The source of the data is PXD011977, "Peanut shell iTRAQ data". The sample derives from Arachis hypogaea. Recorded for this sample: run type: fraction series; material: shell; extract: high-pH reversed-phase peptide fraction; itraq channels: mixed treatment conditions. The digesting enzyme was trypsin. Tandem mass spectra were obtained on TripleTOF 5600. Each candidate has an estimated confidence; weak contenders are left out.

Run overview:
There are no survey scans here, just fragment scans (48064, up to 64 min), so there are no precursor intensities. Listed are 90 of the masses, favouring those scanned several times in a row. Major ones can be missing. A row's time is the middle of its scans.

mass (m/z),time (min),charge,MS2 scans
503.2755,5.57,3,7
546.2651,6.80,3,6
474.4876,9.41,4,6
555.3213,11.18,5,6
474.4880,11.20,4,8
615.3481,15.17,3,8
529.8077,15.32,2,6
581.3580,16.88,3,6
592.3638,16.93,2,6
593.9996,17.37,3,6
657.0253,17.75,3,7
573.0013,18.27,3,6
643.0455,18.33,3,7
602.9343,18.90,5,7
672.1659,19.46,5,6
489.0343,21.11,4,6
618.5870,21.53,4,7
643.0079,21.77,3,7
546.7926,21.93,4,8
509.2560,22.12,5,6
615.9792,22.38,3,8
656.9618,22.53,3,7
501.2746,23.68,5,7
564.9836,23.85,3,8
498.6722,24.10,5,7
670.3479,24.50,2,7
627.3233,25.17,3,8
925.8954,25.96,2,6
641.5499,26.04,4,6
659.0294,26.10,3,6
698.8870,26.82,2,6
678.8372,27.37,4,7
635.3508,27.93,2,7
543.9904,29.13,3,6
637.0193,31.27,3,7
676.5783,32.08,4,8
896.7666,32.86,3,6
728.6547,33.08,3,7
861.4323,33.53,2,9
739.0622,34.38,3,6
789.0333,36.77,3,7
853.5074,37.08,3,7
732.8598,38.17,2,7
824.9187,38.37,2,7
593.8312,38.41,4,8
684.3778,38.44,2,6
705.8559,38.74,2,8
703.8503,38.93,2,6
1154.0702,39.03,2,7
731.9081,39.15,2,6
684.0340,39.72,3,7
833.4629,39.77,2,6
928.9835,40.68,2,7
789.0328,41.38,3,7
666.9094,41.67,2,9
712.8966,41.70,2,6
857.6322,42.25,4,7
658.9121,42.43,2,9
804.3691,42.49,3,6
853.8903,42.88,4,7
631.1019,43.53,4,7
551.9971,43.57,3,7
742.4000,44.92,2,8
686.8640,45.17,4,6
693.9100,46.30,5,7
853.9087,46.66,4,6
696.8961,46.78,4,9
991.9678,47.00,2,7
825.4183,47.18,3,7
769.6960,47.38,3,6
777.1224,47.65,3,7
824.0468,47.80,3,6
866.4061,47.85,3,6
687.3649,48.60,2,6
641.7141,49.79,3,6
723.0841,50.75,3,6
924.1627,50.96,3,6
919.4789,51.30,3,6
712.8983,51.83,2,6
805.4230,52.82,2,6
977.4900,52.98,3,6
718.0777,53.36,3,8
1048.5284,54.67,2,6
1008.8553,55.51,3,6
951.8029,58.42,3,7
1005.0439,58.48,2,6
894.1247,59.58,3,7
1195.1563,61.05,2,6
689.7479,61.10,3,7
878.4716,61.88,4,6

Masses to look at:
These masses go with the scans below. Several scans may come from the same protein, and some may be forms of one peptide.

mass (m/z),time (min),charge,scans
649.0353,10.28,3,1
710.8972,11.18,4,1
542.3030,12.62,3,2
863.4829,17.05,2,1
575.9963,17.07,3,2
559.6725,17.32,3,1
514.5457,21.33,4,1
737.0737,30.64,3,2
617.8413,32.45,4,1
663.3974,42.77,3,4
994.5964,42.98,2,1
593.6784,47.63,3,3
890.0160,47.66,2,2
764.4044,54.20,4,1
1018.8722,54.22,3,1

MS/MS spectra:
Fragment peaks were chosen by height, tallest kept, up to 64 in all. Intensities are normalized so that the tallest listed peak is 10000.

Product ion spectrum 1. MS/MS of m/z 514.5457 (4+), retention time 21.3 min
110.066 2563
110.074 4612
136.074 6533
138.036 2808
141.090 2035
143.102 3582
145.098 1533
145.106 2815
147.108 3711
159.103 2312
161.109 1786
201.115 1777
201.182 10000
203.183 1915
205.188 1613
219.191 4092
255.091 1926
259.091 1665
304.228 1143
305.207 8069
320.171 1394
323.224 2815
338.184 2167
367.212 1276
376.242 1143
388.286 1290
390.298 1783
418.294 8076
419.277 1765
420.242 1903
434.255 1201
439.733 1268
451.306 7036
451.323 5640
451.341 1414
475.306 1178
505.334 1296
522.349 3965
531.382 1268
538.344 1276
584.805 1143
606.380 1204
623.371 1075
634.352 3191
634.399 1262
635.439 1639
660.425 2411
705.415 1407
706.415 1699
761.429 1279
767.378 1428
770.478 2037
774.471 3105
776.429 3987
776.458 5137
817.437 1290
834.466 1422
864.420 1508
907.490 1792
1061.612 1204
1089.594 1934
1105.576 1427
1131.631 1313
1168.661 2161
Ion assignments: 451.323: y1 +K[iTRAQ8plex], 770.478: y3 +YR, 584.805: y7++, 418.294: b1 +[iTRAQ8plex]-L, 531.382: b2 +I, 660.425: b3 +E, 774.471: b4 +N, 434.255: y4-H2O++, 390.298: a1, 136.074: imm(Y)
Best candidate: [iTRAQ8plex]-LIENLPEGDYRK[iTRAQ8plex] (prob. 70%)
Source protein: SWIM-type domain-containing protein (Ahy_A04g017250, A0A445DAI2), if the peptide is right

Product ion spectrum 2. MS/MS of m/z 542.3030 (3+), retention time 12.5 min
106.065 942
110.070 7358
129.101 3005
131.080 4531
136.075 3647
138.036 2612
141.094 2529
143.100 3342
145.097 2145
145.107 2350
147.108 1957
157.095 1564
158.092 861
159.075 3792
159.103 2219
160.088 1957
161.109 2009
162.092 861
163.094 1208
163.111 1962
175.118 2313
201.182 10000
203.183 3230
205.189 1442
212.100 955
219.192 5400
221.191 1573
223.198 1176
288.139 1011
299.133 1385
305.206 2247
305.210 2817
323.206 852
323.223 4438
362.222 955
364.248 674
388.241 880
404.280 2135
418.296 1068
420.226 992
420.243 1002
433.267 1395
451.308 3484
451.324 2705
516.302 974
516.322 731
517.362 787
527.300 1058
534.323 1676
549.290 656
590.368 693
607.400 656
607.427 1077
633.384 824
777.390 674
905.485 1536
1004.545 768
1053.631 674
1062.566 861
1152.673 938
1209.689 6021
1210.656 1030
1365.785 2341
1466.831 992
Ion assignments: 451.324: y1 +K[iTRAQ8plex], 607.427: y2 +R, 527.300: y6++, 1152.673: y7 +V, 1209.689: y8 +G, 1365.785: y10 +GV, 1466.831: y11 +T, 159.075: b2 +SA, 299.133: b4-H2O, 131.080: a2, 305.210: intact tag
Best candidate: SATGVGVMLSDRK[iTRAQ8plex] (prob. 98%)
Source protein: S-(hydroxymethyl)glutathione dehydrogenase (Ahy_A06g027814, A0A445CPZ0)

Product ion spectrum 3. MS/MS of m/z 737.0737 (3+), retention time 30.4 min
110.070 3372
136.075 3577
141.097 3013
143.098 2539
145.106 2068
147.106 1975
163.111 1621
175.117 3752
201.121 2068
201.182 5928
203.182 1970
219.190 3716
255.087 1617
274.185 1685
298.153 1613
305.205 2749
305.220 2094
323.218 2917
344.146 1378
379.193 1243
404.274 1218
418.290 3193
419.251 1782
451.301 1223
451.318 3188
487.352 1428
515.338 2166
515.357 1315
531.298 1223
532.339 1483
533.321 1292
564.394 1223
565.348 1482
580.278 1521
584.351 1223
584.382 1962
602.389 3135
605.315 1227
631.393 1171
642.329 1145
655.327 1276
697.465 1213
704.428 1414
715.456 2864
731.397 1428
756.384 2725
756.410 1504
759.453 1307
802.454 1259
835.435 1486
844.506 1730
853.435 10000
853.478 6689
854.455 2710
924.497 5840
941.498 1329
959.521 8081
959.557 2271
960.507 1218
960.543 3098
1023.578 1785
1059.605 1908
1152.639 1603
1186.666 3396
Ion assignments: 175.117: y1 +R, 274.185: y2 +V, 531.298: y5 +AGE, 756.410: y7 +PQ, 924.497: y9 +AP, 1023.578: y10 +V, 515.357: b2 +[iTRAQ8plex]-PL, 602.389: b3 +S, 715.456: b4 +I, 844.506: b5 +E, 959.521: b6 +D, 1186.666: b8 +VQ, 642.329: y6-NH3, 835.435: y8-H2O, 584.382: b3-H2O, 697.465: b4-H2O, 487.352: a2, 731.397: precursor-NH3+++, 344.146: int. EDV, 580.278: int. PPQAGE
Best candidate: [iTRAQ8plex]-PLSIEDVQVAPPQAGEVR (prob. 99%)
Source protein: S-(hydroxymethyl)glutathione dehydrogenase (Ahy_A06g027814, A0A445CPZ0)

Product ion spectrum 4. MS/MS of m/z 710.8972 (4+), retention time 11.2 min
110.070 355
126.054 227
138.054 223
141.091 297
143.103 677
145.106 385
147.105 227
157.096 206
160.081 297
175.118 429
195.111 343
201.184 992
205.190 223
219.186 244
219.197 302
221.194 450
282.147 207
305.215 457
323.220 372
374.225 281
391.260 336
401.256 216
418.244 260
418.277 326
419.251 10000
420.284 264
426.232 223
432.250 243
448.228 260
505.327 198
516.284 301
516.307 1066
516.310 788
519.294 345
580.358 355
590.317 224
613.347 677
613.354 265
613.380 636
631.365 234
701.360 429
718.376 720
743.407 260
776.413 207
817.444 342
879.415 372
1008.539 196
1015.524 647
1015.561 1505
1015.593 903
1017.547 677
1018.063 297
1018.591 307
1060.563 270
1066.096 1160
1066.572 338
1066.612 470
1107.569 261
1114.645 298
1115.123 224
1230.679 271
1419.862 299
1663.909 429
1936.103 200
Ion assignments: 175.118: y1 +R, 432.250: y4 +VAS, 519.294: y5 +S, 590.317: y6 +A, 718.376: y7 +Q, 817.444: y8 +V, 1015.561: y10 +PT, 1663.909: y13 +ESK[iTRAQ8plex], 1017.547: y17++, 1066.096: y18++ +P, 743.407: y19+++ +P, 419.251: b1 +[iTRAQ8plex]-N, 516.307: b2 +P, 613.354: b3 +P, 701.360: y7-NH3, 1008.539: y17-H2O++, 1060.563: b8-H2O, 391.260: a1, 195.111: int. PP, 426.232: int. PTVQ
Best candidate: [iTRAQ8plex]-NPPPPPSSVESK[iTRAQ8plex]PTVQASVASR (prob. 99%)
Source protein: non-specific serine/threonine protein kinase (Ahy_A07g036011, A0A445CF07)

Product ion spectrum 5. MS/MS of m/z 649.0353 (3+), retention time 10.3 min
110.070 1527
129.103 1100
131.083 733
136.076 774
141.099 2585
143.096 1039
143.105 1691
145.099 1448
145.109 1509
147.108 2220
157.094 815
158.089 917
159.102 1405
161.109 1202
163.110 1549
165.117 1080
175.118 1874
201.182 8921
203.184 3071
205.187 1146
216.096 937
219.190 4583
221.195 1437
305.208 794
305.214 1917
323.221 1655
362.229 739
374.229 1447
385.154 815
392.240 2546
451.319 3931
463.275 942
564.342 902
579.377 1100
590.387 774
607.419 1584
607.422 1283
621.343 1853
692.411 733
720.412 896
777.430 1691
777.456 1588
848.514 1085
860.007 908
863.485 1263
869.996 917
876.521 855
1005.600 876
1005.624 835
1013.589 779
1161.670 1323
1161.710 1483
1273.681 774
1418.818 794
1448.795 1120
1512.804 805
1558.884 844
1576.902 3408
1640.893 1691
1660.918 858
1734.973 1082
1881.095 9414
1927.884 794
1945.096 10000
Ion assignments: 451.319: y1 +K[iTRAQ8plex], 607.419: y2 +R, 392.240: b1 +[iTRAQ8plex]-S, 463.275: b2 +A, 621.343: b4 +TG, 720.412: b5 +V, 777.430: b6 +G, 876.521: b7 +V, 590.387: y2-NH3, 1161.670: y8-CH4SO, 1418.818: y11-CH4SO, 305.208: intact tag
Best candidate: [iTRAQ8plex]-SATGVGVM[Oxidation]LSDRK[iTRAQ8plex] (prob. 90%)
Source protein: S-(hydroxymethyl)glutathione dehydrogenase (Ahy_A06g027814, A0A445CPZ0)

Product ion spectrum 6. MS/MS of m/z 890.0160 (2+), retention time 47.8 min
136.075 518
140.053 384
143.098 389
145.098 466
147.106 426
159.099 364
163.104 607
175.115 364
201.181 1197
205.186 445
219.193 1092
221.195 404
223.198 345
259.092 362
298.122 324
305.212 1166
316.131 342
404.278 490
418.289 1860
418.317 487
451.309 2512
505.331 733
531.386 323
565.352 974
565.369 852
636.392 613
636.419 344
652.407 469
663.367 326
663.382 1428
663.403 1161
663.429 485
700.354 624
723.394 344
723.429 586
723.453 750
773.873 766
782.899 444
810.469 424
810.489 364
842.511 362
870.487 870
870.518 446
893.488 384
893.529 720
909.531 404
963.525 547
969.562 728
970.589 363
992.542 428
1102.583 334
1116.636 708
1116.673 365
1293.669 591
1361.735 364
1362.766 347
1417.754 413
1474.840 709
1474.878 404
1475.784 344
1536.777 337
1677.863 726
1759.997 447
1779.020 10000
Ion assignments: 663.403: y3 +PDK[iTRAQ8plex], 810.469: y4 +F, 909.531: y5 +V, 1361.735: y9, 418.289: b1 +[iTRAQ8plex]-L, 505.331: b2 +S, 652.407: b3 +F, 723.429: b4 +A, 870.487: b5 +F, 969.562: b6 +V, 1116.636: b7 +F, 1779.020: precursor, 305.212: intact tag
Best candidate: [iTRAQ8plex]-LSFAFVFPDK[iTRAQ8plex] (prob. 99%)
Source protein: 18 kDa Sin3-associated polypeptide (Ahy_A02g006150, A0A445E8Z9)

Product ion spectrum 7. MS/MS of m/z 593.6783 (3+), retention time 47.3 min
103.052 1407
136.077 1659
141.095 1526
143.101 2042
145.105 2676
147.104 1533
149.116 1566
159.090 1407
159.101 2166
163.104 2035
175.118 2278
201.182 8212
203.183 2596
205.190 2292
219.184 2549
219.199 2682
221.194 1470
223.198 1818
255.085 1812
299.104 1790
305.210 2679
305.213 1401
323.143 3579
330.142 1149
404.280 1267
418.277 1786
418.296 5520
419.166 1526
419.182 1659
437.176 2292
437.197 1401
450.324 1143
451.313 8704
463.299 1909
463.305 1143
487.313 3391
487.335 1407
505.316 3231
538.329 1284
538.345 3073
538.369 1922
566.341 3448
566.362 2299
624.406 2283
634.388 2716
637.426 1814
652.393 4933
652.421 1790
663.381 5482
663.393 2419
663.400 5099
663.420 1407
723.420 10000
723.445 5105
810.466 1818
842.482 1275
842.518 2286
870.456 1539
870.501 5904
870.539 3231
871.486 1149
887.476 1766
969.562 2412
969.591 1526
The same neutral mass as scan 6, in a different charge state. The peaks in common include scan 6's b1, b3, b4, b5, b6, y3 and y4.
Ion assignments: 451.313: y1 +K[iTRAQ8plex], 566.341: y2 +D, 663.400: y3 +P, 810.466: y4 +F, 418.296: b1 +[iTRAQ8plex]-L, 652.393: b3 +SF, 723.445: b4 +A, 870.501: b5 +F, 969.562: b6 +V, 487.313: b2-H2O, 634.388: b3-H2O, 624.406: a3, 305.213: intact tag
Best candidate: [iTRAQ8plex]-LSFAFVFPDK[iTRAQ8plex] (prob. 99%)
Source protein: 18 kDa Sin3-associated polypeptide (Ahy_A02g006150, A0A445E8Z9)

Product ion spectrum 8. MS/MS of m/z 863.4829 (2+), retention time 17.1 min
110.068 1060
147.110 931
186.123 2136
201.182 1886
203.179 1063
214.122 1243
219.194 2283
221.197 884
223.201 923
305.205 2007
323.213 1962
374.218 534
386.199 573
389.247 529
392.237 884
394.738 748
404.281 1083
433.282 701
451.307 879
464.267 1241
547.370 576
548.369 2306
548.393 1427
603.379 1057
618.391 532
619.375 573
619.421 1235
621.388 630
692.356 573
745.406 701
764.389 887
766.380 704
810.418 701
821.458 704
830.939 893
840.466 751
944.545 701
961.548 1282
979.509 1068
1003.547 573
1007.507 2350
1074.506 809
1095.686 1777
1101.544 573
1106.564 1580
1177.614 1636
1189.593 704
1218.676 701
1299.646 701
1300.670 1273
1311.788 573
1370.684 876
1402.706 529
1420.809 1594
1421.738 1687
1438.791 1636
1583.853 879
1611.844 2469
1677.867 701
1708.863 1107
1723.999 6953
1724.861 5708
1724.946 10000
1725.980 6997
Ion assignments: 548.369: y2 +PK[iTRAQ8plex], 392.237: b1 +[iTRAQ8plex]-S, 1007.507: b7, 1106.564: b8 +V, 1177.614: b9 +A, 944.545: y6-NH3, 979.509: a7
Best candidate: [iTRAQ8plex]-SVSADGWVAPK[iTRAQ8plex] via the M+1 peak (prob. 25%)
Source protein: beta-ketoacyl-[acyl-carrier-protein] synthase I (Ahy_B03g065244, A0A445A186), if the peptide is right

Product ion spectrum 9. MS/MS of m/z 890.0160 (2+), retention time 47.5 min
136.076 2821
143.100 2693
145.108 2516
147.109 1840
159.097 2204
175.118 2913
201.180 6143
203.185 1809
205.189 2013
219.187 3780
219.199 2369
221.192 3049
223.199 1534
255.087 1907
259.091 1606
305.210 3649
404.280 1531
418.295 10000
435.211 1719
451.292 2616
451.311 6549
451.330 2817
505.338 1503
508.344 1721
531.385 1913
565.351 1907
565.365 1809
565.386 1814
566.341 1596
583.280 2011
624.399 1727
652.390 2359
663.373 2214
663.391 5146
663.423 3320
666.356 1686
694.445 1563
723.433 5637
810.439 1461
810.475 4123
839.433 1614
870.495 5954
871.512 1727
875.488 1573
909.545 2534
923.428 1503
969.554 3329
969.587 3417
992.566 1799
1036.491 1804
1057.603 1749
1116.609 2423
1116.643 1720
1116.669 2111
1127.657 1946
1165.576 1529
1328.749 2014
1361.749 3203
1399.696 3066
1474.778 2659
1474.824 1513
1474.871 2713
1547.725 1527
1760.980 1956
The same precursor as scan 6 and at about the same time. The peaks in common include scan 6's b2, b4, b5, b7, y3, y4, y5 and y9.
Ion assignments: 451.311: y1 +K[iTRAQ8plex], 566.341: y2 +D, 663.391: y3 +P, 810.475: y4 +F, 909.545: y5 +V, 1127.657: y7 +AF, 1361.749: y9 +SF, 418.295: b1 +[iTRAQ8plex]-L, 505.338: b2 +S, 652.390: b3 +F, 723.433: b4 +A, 870.495: b5 +F, 969.587: b6 +V, 1116.643: b7 +F, 624.399: a3, 305.210: intact tag
Best candidate: [iTRAQ8plex]-LSFAFVFPDK[iTRAQ8plex] (prob. 99%)
Source protein: 18 kDa Sin3-associated polypeptide (Ahy_A02g006150, A0A445E8Z9)

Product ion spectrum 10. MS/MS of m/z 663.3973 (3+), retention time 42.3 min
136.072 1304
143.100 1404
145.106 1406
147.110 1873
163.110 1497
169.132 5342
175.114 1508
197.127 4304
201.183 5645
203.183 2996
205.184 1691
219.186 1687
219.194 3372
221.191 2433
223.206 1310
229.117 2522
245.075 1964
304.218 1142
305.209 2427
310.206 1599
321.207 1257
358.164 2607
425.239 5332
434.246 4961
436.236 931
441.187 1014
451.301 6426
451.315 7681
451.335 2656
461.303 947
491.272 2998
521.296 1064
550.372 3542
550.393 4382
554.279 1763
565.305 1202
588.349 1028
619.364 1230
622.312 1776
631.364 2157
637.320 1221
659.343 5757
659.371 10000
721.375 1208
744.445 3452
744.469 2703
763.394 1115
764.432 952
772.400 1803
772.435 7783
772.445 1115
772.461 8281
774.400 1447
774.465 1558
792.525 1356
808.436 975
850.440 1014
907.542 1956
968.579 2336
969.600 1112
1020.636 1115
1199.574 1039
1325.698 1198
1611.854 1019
Ion assignments: 451.315: y1 +K[iTRAQ8plex], 550.393: y2 +V, 792.525: y4 +EL, 907.542: y5 +D, 1020.636: y6 +L, 491.272: b2 +[iTRAQ8plex]-EG, 659.371: b4 +PA, 772.445: b5 +L, 968.579: b7 +PV, 358.164: int. LDE
Best candidate: [iTRAQ8plex]-EGPALPVLDELVK[iTRAQ8plex] (prob. 99%)
Source protein: caffeoyl-CoA O-methyltransferase (Ahy_B10g102043, A0A444X1A7)

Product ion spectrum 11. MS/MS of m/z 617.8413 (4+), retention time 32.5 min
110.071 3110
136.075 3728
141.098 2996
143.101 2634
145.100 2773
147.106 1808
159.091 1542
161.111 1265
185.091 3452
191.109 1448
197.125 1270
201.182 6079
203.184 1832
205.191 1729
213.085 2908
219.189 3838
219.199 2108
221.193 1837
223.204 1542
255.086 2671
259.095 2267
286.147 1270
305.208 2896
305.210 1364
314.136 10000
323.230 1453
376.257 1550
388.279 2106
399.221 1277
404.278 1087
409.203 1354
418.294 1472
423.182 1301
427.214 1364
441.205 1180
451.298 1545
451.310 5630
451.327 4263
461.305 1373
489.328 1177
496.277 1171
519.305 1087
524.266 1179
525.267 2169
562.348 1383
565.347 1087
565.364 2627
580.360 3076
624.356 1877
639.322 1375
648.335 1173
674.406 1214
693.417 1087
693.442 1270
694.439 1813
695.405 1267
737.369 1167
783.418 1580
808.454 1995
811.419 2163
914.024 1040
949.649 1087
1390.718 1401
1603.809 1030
Ion assignments: 451.310: y1 +K[iTRAQ8plex], 565.364: y2 +N, 404.278: b1 +[iTRAQ8plex]-V, 519.305: b2 +D, 811.419: b4 +EY, 639.322: b8++, 1390.718: b9 +L, 737.369: b10-H2O++, 783.418: a4, 110.071: imm(H), 136.075: imm(Y)
Best candidate: [iTRAQ8plex]-VDEYITHN[Deamidated]LTLGEINK[iTRAQ8plex] (prob. 70%)
Source protein: S-(hydroxymethyl)glutathione dehydrogenase (Ahy_A06g027814, A0A445CPZ0), if the peptide is right

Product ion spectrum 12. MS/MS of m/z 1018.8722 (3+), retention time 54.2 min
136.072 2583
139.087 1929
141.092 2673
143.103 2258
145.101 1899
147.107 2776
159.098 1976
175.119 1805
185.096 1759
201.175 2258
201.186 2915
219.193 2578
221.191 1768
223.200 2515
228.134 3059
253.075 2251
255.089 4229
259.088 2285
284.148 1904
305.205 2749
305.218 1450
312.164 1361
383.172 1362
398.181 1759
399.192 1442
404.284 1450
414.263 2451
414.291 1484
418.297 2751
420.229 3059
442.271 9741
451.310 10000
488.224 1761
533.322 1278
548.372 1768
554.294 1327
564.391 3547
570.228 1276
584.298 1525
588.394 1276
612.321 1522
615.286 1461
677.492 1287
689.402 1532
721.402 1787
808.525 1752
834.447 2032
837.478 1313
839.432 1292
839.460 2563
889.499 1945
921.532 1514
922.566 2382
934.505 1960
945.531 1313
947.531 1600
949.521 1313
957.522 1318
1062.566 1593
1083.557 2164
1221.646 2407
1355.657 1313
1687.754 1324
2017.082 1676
Ion assignments: 451.310: y1 +K[iTRAQ8plex], 564.391: y2 +L, 677.492: y3 +L, 808.525: y4 +M, 922.566: y5 +N, 839.432: y19+++, 442.271: b1 +[iTRAQ8plex]-H, 839.460: b4 +PWN, 420.229: b4++, 1083.557: b6 +IM, 934.505: b5-H2O, 584.298: b7-NH3++, 1355.657: b9-NH3, 398.181: int. PWN
Best candidate: [iTRAQ8plex]-HPWNIMTTSADEGQFLNMLLK[iTRAQ8plex] (prob. 45%); alternatively [iTRAQ8plex]-HPWNLMTTSADEGQFLNMLLK[iTRAQ8plex] (prob. 45%)
Source protein: caffeoyl-CoA O-methyltransferase (Ahy_B10g102043, A0A444X1A7)

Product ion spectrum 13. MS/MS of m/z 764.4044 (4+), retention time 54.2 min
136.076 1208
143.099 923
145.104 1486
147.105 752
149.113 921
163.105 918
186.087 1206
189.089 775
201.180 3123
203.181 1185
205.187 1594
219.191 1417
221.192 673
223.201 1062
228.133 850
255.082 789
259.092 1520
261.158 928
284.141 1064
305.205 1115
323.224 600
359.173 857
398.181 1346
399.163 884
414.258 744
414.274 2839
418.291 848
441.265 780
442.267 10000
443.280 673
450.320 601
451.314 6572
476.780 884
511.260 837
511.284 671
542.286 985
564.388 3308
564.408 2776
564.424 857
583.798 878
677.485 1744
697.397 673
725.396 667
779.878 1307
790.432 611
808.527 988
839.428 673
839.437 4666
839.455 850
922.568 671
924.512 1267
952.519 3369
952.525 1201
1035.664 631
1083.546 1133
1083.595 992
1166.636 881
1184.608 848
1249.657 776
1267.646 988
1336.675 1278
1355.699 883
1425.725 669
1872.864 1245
Ion assignments: 451.314: y1 +K[iTRAQ8plex], 564.408: y2 +L, 677.485: y3 +L, 808.527: y4 +M, 922.568: y5 +N, 1035.664: y6 +L, 442.267: b1 +[iTRAQ8plex]-H, 725.396: b3 +PW, 839.455: b4 +N, 952.525: b5 +I, 1083.546: b6 +M, 542.286: b6++, 1184.608: b7 +T, 779.878: b11++, 1872.864: b14 +EGQ, 1249.657: y19-H2O++, 261.158: b2-H2O++, 583.798: b7-H2O++, 1267.646: b8-H2O, 1355.699: b9-NH3, 1425.725: b10-H2O, 414.274: a1, 697.397: a3, 186.087: int. GQ, 228.133: int. NI, 359.173: int. NIM, 398.181: int. PWN, 511.260: int. PWNI
Best candidate: [iTRAQ8plex]-HPWNIMTTSADEGQFLNMLLK[iTRAQ8plex] (prob. 50%); alternatively [iTRAQ8plex]-HPWNLMTTSADEGQFLNMLLK[iTRAQ8plex] (prob. 50%)
Source protein: caffeoyl-CoA O-methyltransferase (Ahy_B10g102043, A0A444X1A7)

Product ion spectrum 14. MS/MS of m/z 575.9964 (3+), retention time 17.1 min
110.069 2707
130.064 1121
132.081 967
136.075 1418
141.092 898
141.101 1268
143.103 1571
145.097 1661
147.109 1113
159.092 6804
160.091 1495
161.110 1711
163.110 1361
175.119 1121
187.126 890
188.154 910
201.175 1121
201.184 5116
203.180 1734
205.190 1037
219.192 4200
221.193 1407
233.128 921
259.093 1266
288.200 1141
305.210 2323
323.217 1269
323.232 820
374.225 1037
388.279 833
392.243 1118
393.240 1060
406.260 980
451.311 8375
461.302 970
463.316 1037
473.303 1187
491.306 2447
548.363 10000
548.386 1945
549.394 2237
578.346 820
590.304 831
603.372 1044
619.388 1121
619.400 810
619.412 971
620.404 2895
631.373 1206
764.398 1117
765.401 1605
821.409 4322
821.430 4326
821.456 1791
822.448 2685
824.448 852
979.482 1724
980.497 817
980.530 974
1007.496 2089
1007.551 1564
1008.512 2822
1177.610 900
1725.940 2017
Ion assignments: 451.311: y1 +K[iTRAQ8plex], 548.363: y2 +P, 619.412: y3 +A, 392.243: b1 +[iTRAQ8plex]-S, 491.306: b2 +V, 578.346: b3 +S, 764.398: b5 +AD, 821.430: b6 +G, 1007.496: b7 +W, 1177.610: b9 +VA, 473.303: b2-H2O, 631.373: b4-H2O, 463.316: a2, 159.092: imm(W), 305.210: intact tag, 765.401: b5 iso1
Best candidate: [iTRAQ8plex]-SVSADGWVAPK[iTRAQ8plex] via the M+1 peak (prob. 99%)
Source protein: beta-ketoacyl-[acyl-carrier-protein] synthase I (Ahy_B03g065244, A0A445A186)

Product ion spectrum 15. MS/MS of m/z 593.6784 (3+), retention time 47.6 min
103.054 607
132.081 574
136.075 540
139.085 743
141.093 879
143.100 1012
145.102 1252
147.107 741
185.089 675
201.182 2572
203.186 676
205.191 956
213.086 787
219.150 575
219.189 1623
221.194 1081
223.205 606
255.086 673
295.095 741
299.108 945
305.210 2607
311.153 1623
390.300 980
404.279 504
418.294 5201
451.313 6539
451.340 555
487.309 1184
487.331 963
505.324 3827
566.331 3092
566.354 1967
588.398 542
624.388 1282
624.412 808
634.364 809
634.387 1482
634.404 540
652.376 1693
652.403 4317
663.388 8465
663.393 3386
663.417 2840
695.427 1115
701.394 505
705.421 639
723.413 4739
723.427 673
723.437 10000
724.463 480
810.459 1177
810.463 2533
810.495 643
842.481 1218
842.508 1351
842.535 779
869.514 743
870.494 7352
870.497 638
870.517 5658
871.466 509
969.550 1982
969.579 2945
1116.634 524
The same precursor as scan 7 and at about the same time. The peaks in common include scan 7's b3, b4, b5, b6, y1, y2, y3 and y4.
Ion assignments: 451.313: y1 +K[iTRAQ8plex], 566.354: y2 +D, 663.393: y3 +P, 810.463: y4 +F, 418.294: b1 +[iTRAQ8plex]-L, 505.324: b2 +S, 652.403: b3 +F, 723.437: b4 +A, 870.497: b5 +F, 969.579: b6 +V, 1116.634: b7 +F, 487.309: b2-H2O, 634.387: b3-H2O, 705.421: b4-H2O, 390.300: a1, 624.412: a3, 842.508: a5, 305.210: intact tag
Best candidate: [iTRAQ8plex]-LSFAFVFPDK[iTRAQ8plex] (prob. 99%)
Source protein: 18 kDa Sin3-associated polypeptide (Ahy_A02g006150, A0A445E8Z9)

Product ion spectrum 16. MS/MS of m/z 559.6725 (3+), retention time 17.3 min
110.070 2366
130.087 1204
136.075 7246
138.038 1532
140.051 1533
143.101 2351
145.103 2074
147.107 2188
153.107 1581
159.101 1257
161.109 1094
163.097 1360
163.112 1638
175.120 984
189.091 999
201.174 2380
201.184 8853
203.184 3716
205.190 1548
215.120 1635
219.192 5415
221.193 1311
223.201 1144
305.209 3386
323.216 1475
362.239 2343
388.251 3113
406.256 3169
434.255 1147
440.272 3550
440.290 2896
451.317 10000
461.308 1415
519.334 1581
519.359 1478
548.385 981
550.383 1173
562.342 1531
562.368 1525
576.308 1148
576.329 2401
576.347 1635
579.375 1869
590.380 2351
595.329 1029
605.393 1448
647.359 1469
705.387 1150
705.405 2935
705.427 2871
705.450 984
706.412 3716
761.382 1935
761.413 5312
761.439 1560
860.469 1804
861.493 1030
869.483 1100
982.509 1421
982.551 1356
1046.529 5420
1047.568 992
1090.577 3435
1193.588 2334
Ion assignments: 451.317: y1 +K[iTRAQ8plex], 605.393: y3 +GP, 362.239: b1 +[iTRAQ8plex]-G, 461.308: b2 +V, 576.329: b3 +D, 647.359: b4 +A, 761.413: b5 +N, 860.469: b6 +V
Best candidate: [iTRAQ8plex]-GVDANVLVGPK[iTRAQ8plex] (prob. 99%)
Source protein: beta-ketoacyl-[acyl-carrier-protein] synthase I (Ahy_B03g065244, A0A445A186)

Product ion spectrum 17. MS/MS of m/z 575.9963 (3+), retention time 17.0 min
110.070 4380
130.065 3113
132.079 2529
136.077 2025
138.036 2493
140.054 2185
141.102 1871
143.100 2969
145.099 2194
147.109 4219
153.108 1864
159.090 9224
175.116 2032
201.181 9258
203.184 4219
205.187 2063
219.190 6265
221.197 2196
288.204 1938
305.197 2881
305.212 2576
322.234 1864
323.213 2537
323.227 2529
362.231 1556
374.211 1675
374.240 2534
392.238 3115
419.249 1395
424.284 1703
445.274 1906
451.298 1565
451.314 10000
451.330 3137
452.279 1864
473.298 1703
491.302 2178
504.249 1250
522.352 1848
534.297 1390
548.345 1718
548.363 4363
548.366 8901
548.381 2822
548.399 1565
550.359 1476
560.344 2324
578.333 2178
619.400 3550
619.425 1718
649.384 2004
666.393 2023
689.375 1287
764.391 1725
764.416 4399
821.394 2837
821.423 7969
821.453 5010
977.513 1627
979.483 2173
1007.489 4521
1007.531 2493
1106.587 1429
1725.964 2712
Ion assignments: 451.314: y1 +K[iTRAQ8plex], 548.366: y2 +P, 619.400: y3 +A, 392.238: b1 +[iTRAQ8plex]-S, 491.302: b2 +V, 578.333: b3 +S, 649.384: b4 +A, 764.416: b5 +D, 821.423: b6 +G, 1007.489: b7 +W, 1106.587: b8 +V, 473.298: b2-H2O, 560.344: b3-H2O, 550.359: a3, 159.090: imm(W), 305.212: intact tag
Best candidate: [iTRAQ8plex]-SVSADGWVAPK[iTRAQ8plex] via the M+1 peak (prob. 99%)
Source protein: beta-ketoacyl-[acyl-carrier-protein] synthase I (Ahy_B03g065244, A0A445A186)

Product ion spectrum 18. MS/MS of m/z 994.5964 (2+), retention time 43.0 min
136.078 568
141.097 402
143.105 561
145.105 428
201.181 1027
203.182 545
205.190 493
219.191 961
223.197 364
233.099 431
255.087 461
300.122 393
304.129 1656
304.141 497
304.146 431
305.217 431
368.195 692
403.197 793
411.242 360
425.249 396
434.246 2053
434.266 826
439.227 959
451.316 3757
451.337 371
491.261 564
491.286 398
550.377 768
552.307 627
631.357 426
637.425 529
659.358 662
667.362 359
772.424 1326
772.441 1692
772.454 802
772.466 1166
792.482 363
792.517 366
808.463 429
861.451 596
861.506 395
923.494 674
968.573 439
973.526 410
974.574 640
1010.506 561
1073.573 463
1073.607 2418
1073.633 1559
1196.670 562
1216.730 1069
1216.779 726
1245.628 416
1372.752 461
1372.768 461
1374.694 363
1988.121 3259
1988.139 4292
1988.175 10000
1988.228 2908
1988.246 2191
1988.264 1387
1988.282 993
The same neutral mass as scan 10, at another charge. Recurring here: that scan's b4, b5, b7, y1 and y4.
Ion assignments: 451.316: y1 +K[iTRAQ8plex], 550.377: y2 +V, 792.517: y4 +EL, 1216.730: y8, 491.286: b2 +[iTRAQ8plex]-EG, 659.358: b4 +PA, 772.454: b5 +L, 968.573: b7 +PV, 1196.670: b9 +LD, 1988.175: precursor
Best candidate: [iTRAQ8plex]-EGPALPVLDELVK[iTRAQ8plex] (prob. 90%)
Source protein: caffeoyl-CoA O-methyltransferase (Ahy_B10g102043, A0A444X1A7)

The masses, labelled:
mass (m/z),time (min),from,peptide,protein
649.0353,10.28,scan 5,[iTRAQ8plex]-SATGVGVM[Oxidation]LSDRK[iTRAQ8plex],S-(hydroxymethyl)glutathione dehydrogenase (A0A445CPZ0)
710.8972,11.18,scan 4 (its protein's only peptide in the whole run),[iTRAQ8plex]-NPPPPPSSVESK[iTRAQ8plex]PTVQASVASR,non-specific serine/threonine protein kinase (A0A445CF07) (rests on one peptide)
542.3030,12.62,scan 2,SATGVGVMLSDRK[iTRAQ8plex],S-(hydroxymethyl)glutathione dehydrogenase (A0A445CPZ0)
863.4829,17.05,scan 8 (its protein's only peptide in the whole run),[iTRAQ8plex]-SVSADGWVAPK[iTRAQ8plex] via the M+1 peak (only a guess),"beta-ketoacyl-[acyl-carrier-protein] synthase I (A0A445A186), if the peptide is right (rests on one peptide)"
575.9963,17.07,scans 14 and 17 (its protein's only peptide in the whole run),[iTRAQ8plex]-SVSADGWVAPK[iTRAQ8plex] via the M+1 peak,beta-ketoacyl-[acyl-carrier-protein] synthase I (A0A445A186) (rests on one peptide)
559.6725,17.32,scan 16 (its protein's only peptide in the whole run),[iTRAQ8plex]-GVDANVLVGPK[iTRAQ8plex],beta-ketoacyl-[acyl-carrier-protein] synthase I (A0A445A186) (rests on one peptide)
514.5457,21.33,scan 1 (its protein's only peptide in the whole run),[iTRAQ8plex]-LIENLPEGDYRK[iTRAQ8plex] (uncertain),"SWIM-type domain-containing protein (A0A445DAI2), if the peptide is right (rests on one peptide)"
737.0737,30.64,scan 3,[iTRAQ8plex]-PLSIEDVQVAPPQAGEVR,S-(hydroxymethyl)glutathione dehydrogenase (A0A445CPZ0)
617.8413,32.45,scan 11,[iTRAQ8plex]-VDEYITHN[Deamidated]LTLGEINK[iTRAQ8plex] (uncertain),"S-(hydroxymethyl)glutathione dehydrogenase (A0A445CPZ0), if the peptide is right"
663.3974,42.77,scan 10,[iTRAQ8plex]-EGPALPVLDELVK[iTRAQ8plex],caffeoyl-CoA O-methyltransferase (A0A444X1A7)
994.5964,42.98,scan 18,[iTRAQ8plex]-EGPALPVLDELVK[iTRAQ8plex],caffeoyl-CoA O-methyltransferase (A0A444X1A7)
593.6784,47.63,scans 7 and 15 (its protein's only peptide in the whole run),[iTRAQ8plex]-LSFAFVFPDK[iTRAQ8plex],18 kDa Sin3-associated polypeptide (A0A445E8Z9) (rests on one peptide)
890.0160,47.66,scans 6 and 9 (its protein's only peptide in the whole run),[iTRAQ8plex]-LSFAFVFPDK[iTRAQ8plex],18 kDa Sin3-associated polypeptide (A0A445E8Z9) (rests on one peptide)
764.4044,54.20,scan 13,[iTRAQ8plex]-HPWNIMTTSADEGQFLNMLLK[iTRAQ8plex] (I or L uncertain),caffeoyl-CoA O-methyltransferase (A0A444X1A7)
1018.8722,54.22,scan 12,[iTRAQ8plex]-HPWNIMTTSADEGQFLNMLLK[iTRAQ8plex] (I or L uncertain),caffeoyl-CoA O-methyltransferase (A0A444X1A7)

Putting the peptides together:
- Scans 2, 3 and 5: 2 peptides of S-(hydroxymethyl)glutathione dehydrogenase (Ahy_A06g027814, A0A445CPZ0). These scans cover residues 21-38 and 118-130 of its 379 residues. Scan 11 may belong here too.
- Scans 10, 12, 13 and 18: 2 peptides of caffeoyl-CoA O-methyltransferase (Ahy_B10g102043, A0A444X1A7). These scans cover residues 57-77 and 138-150 of its 248 residues.
- Scans 14, 16 and 17: 2 peptides of beta-ketoacyl-[acyl-carrier-protein] synthase I (Ahy_B03g065244, A0A445A186). These scans cover residues 147-157 and 467-477 of its 506 residues. Scan 8 may belong here too.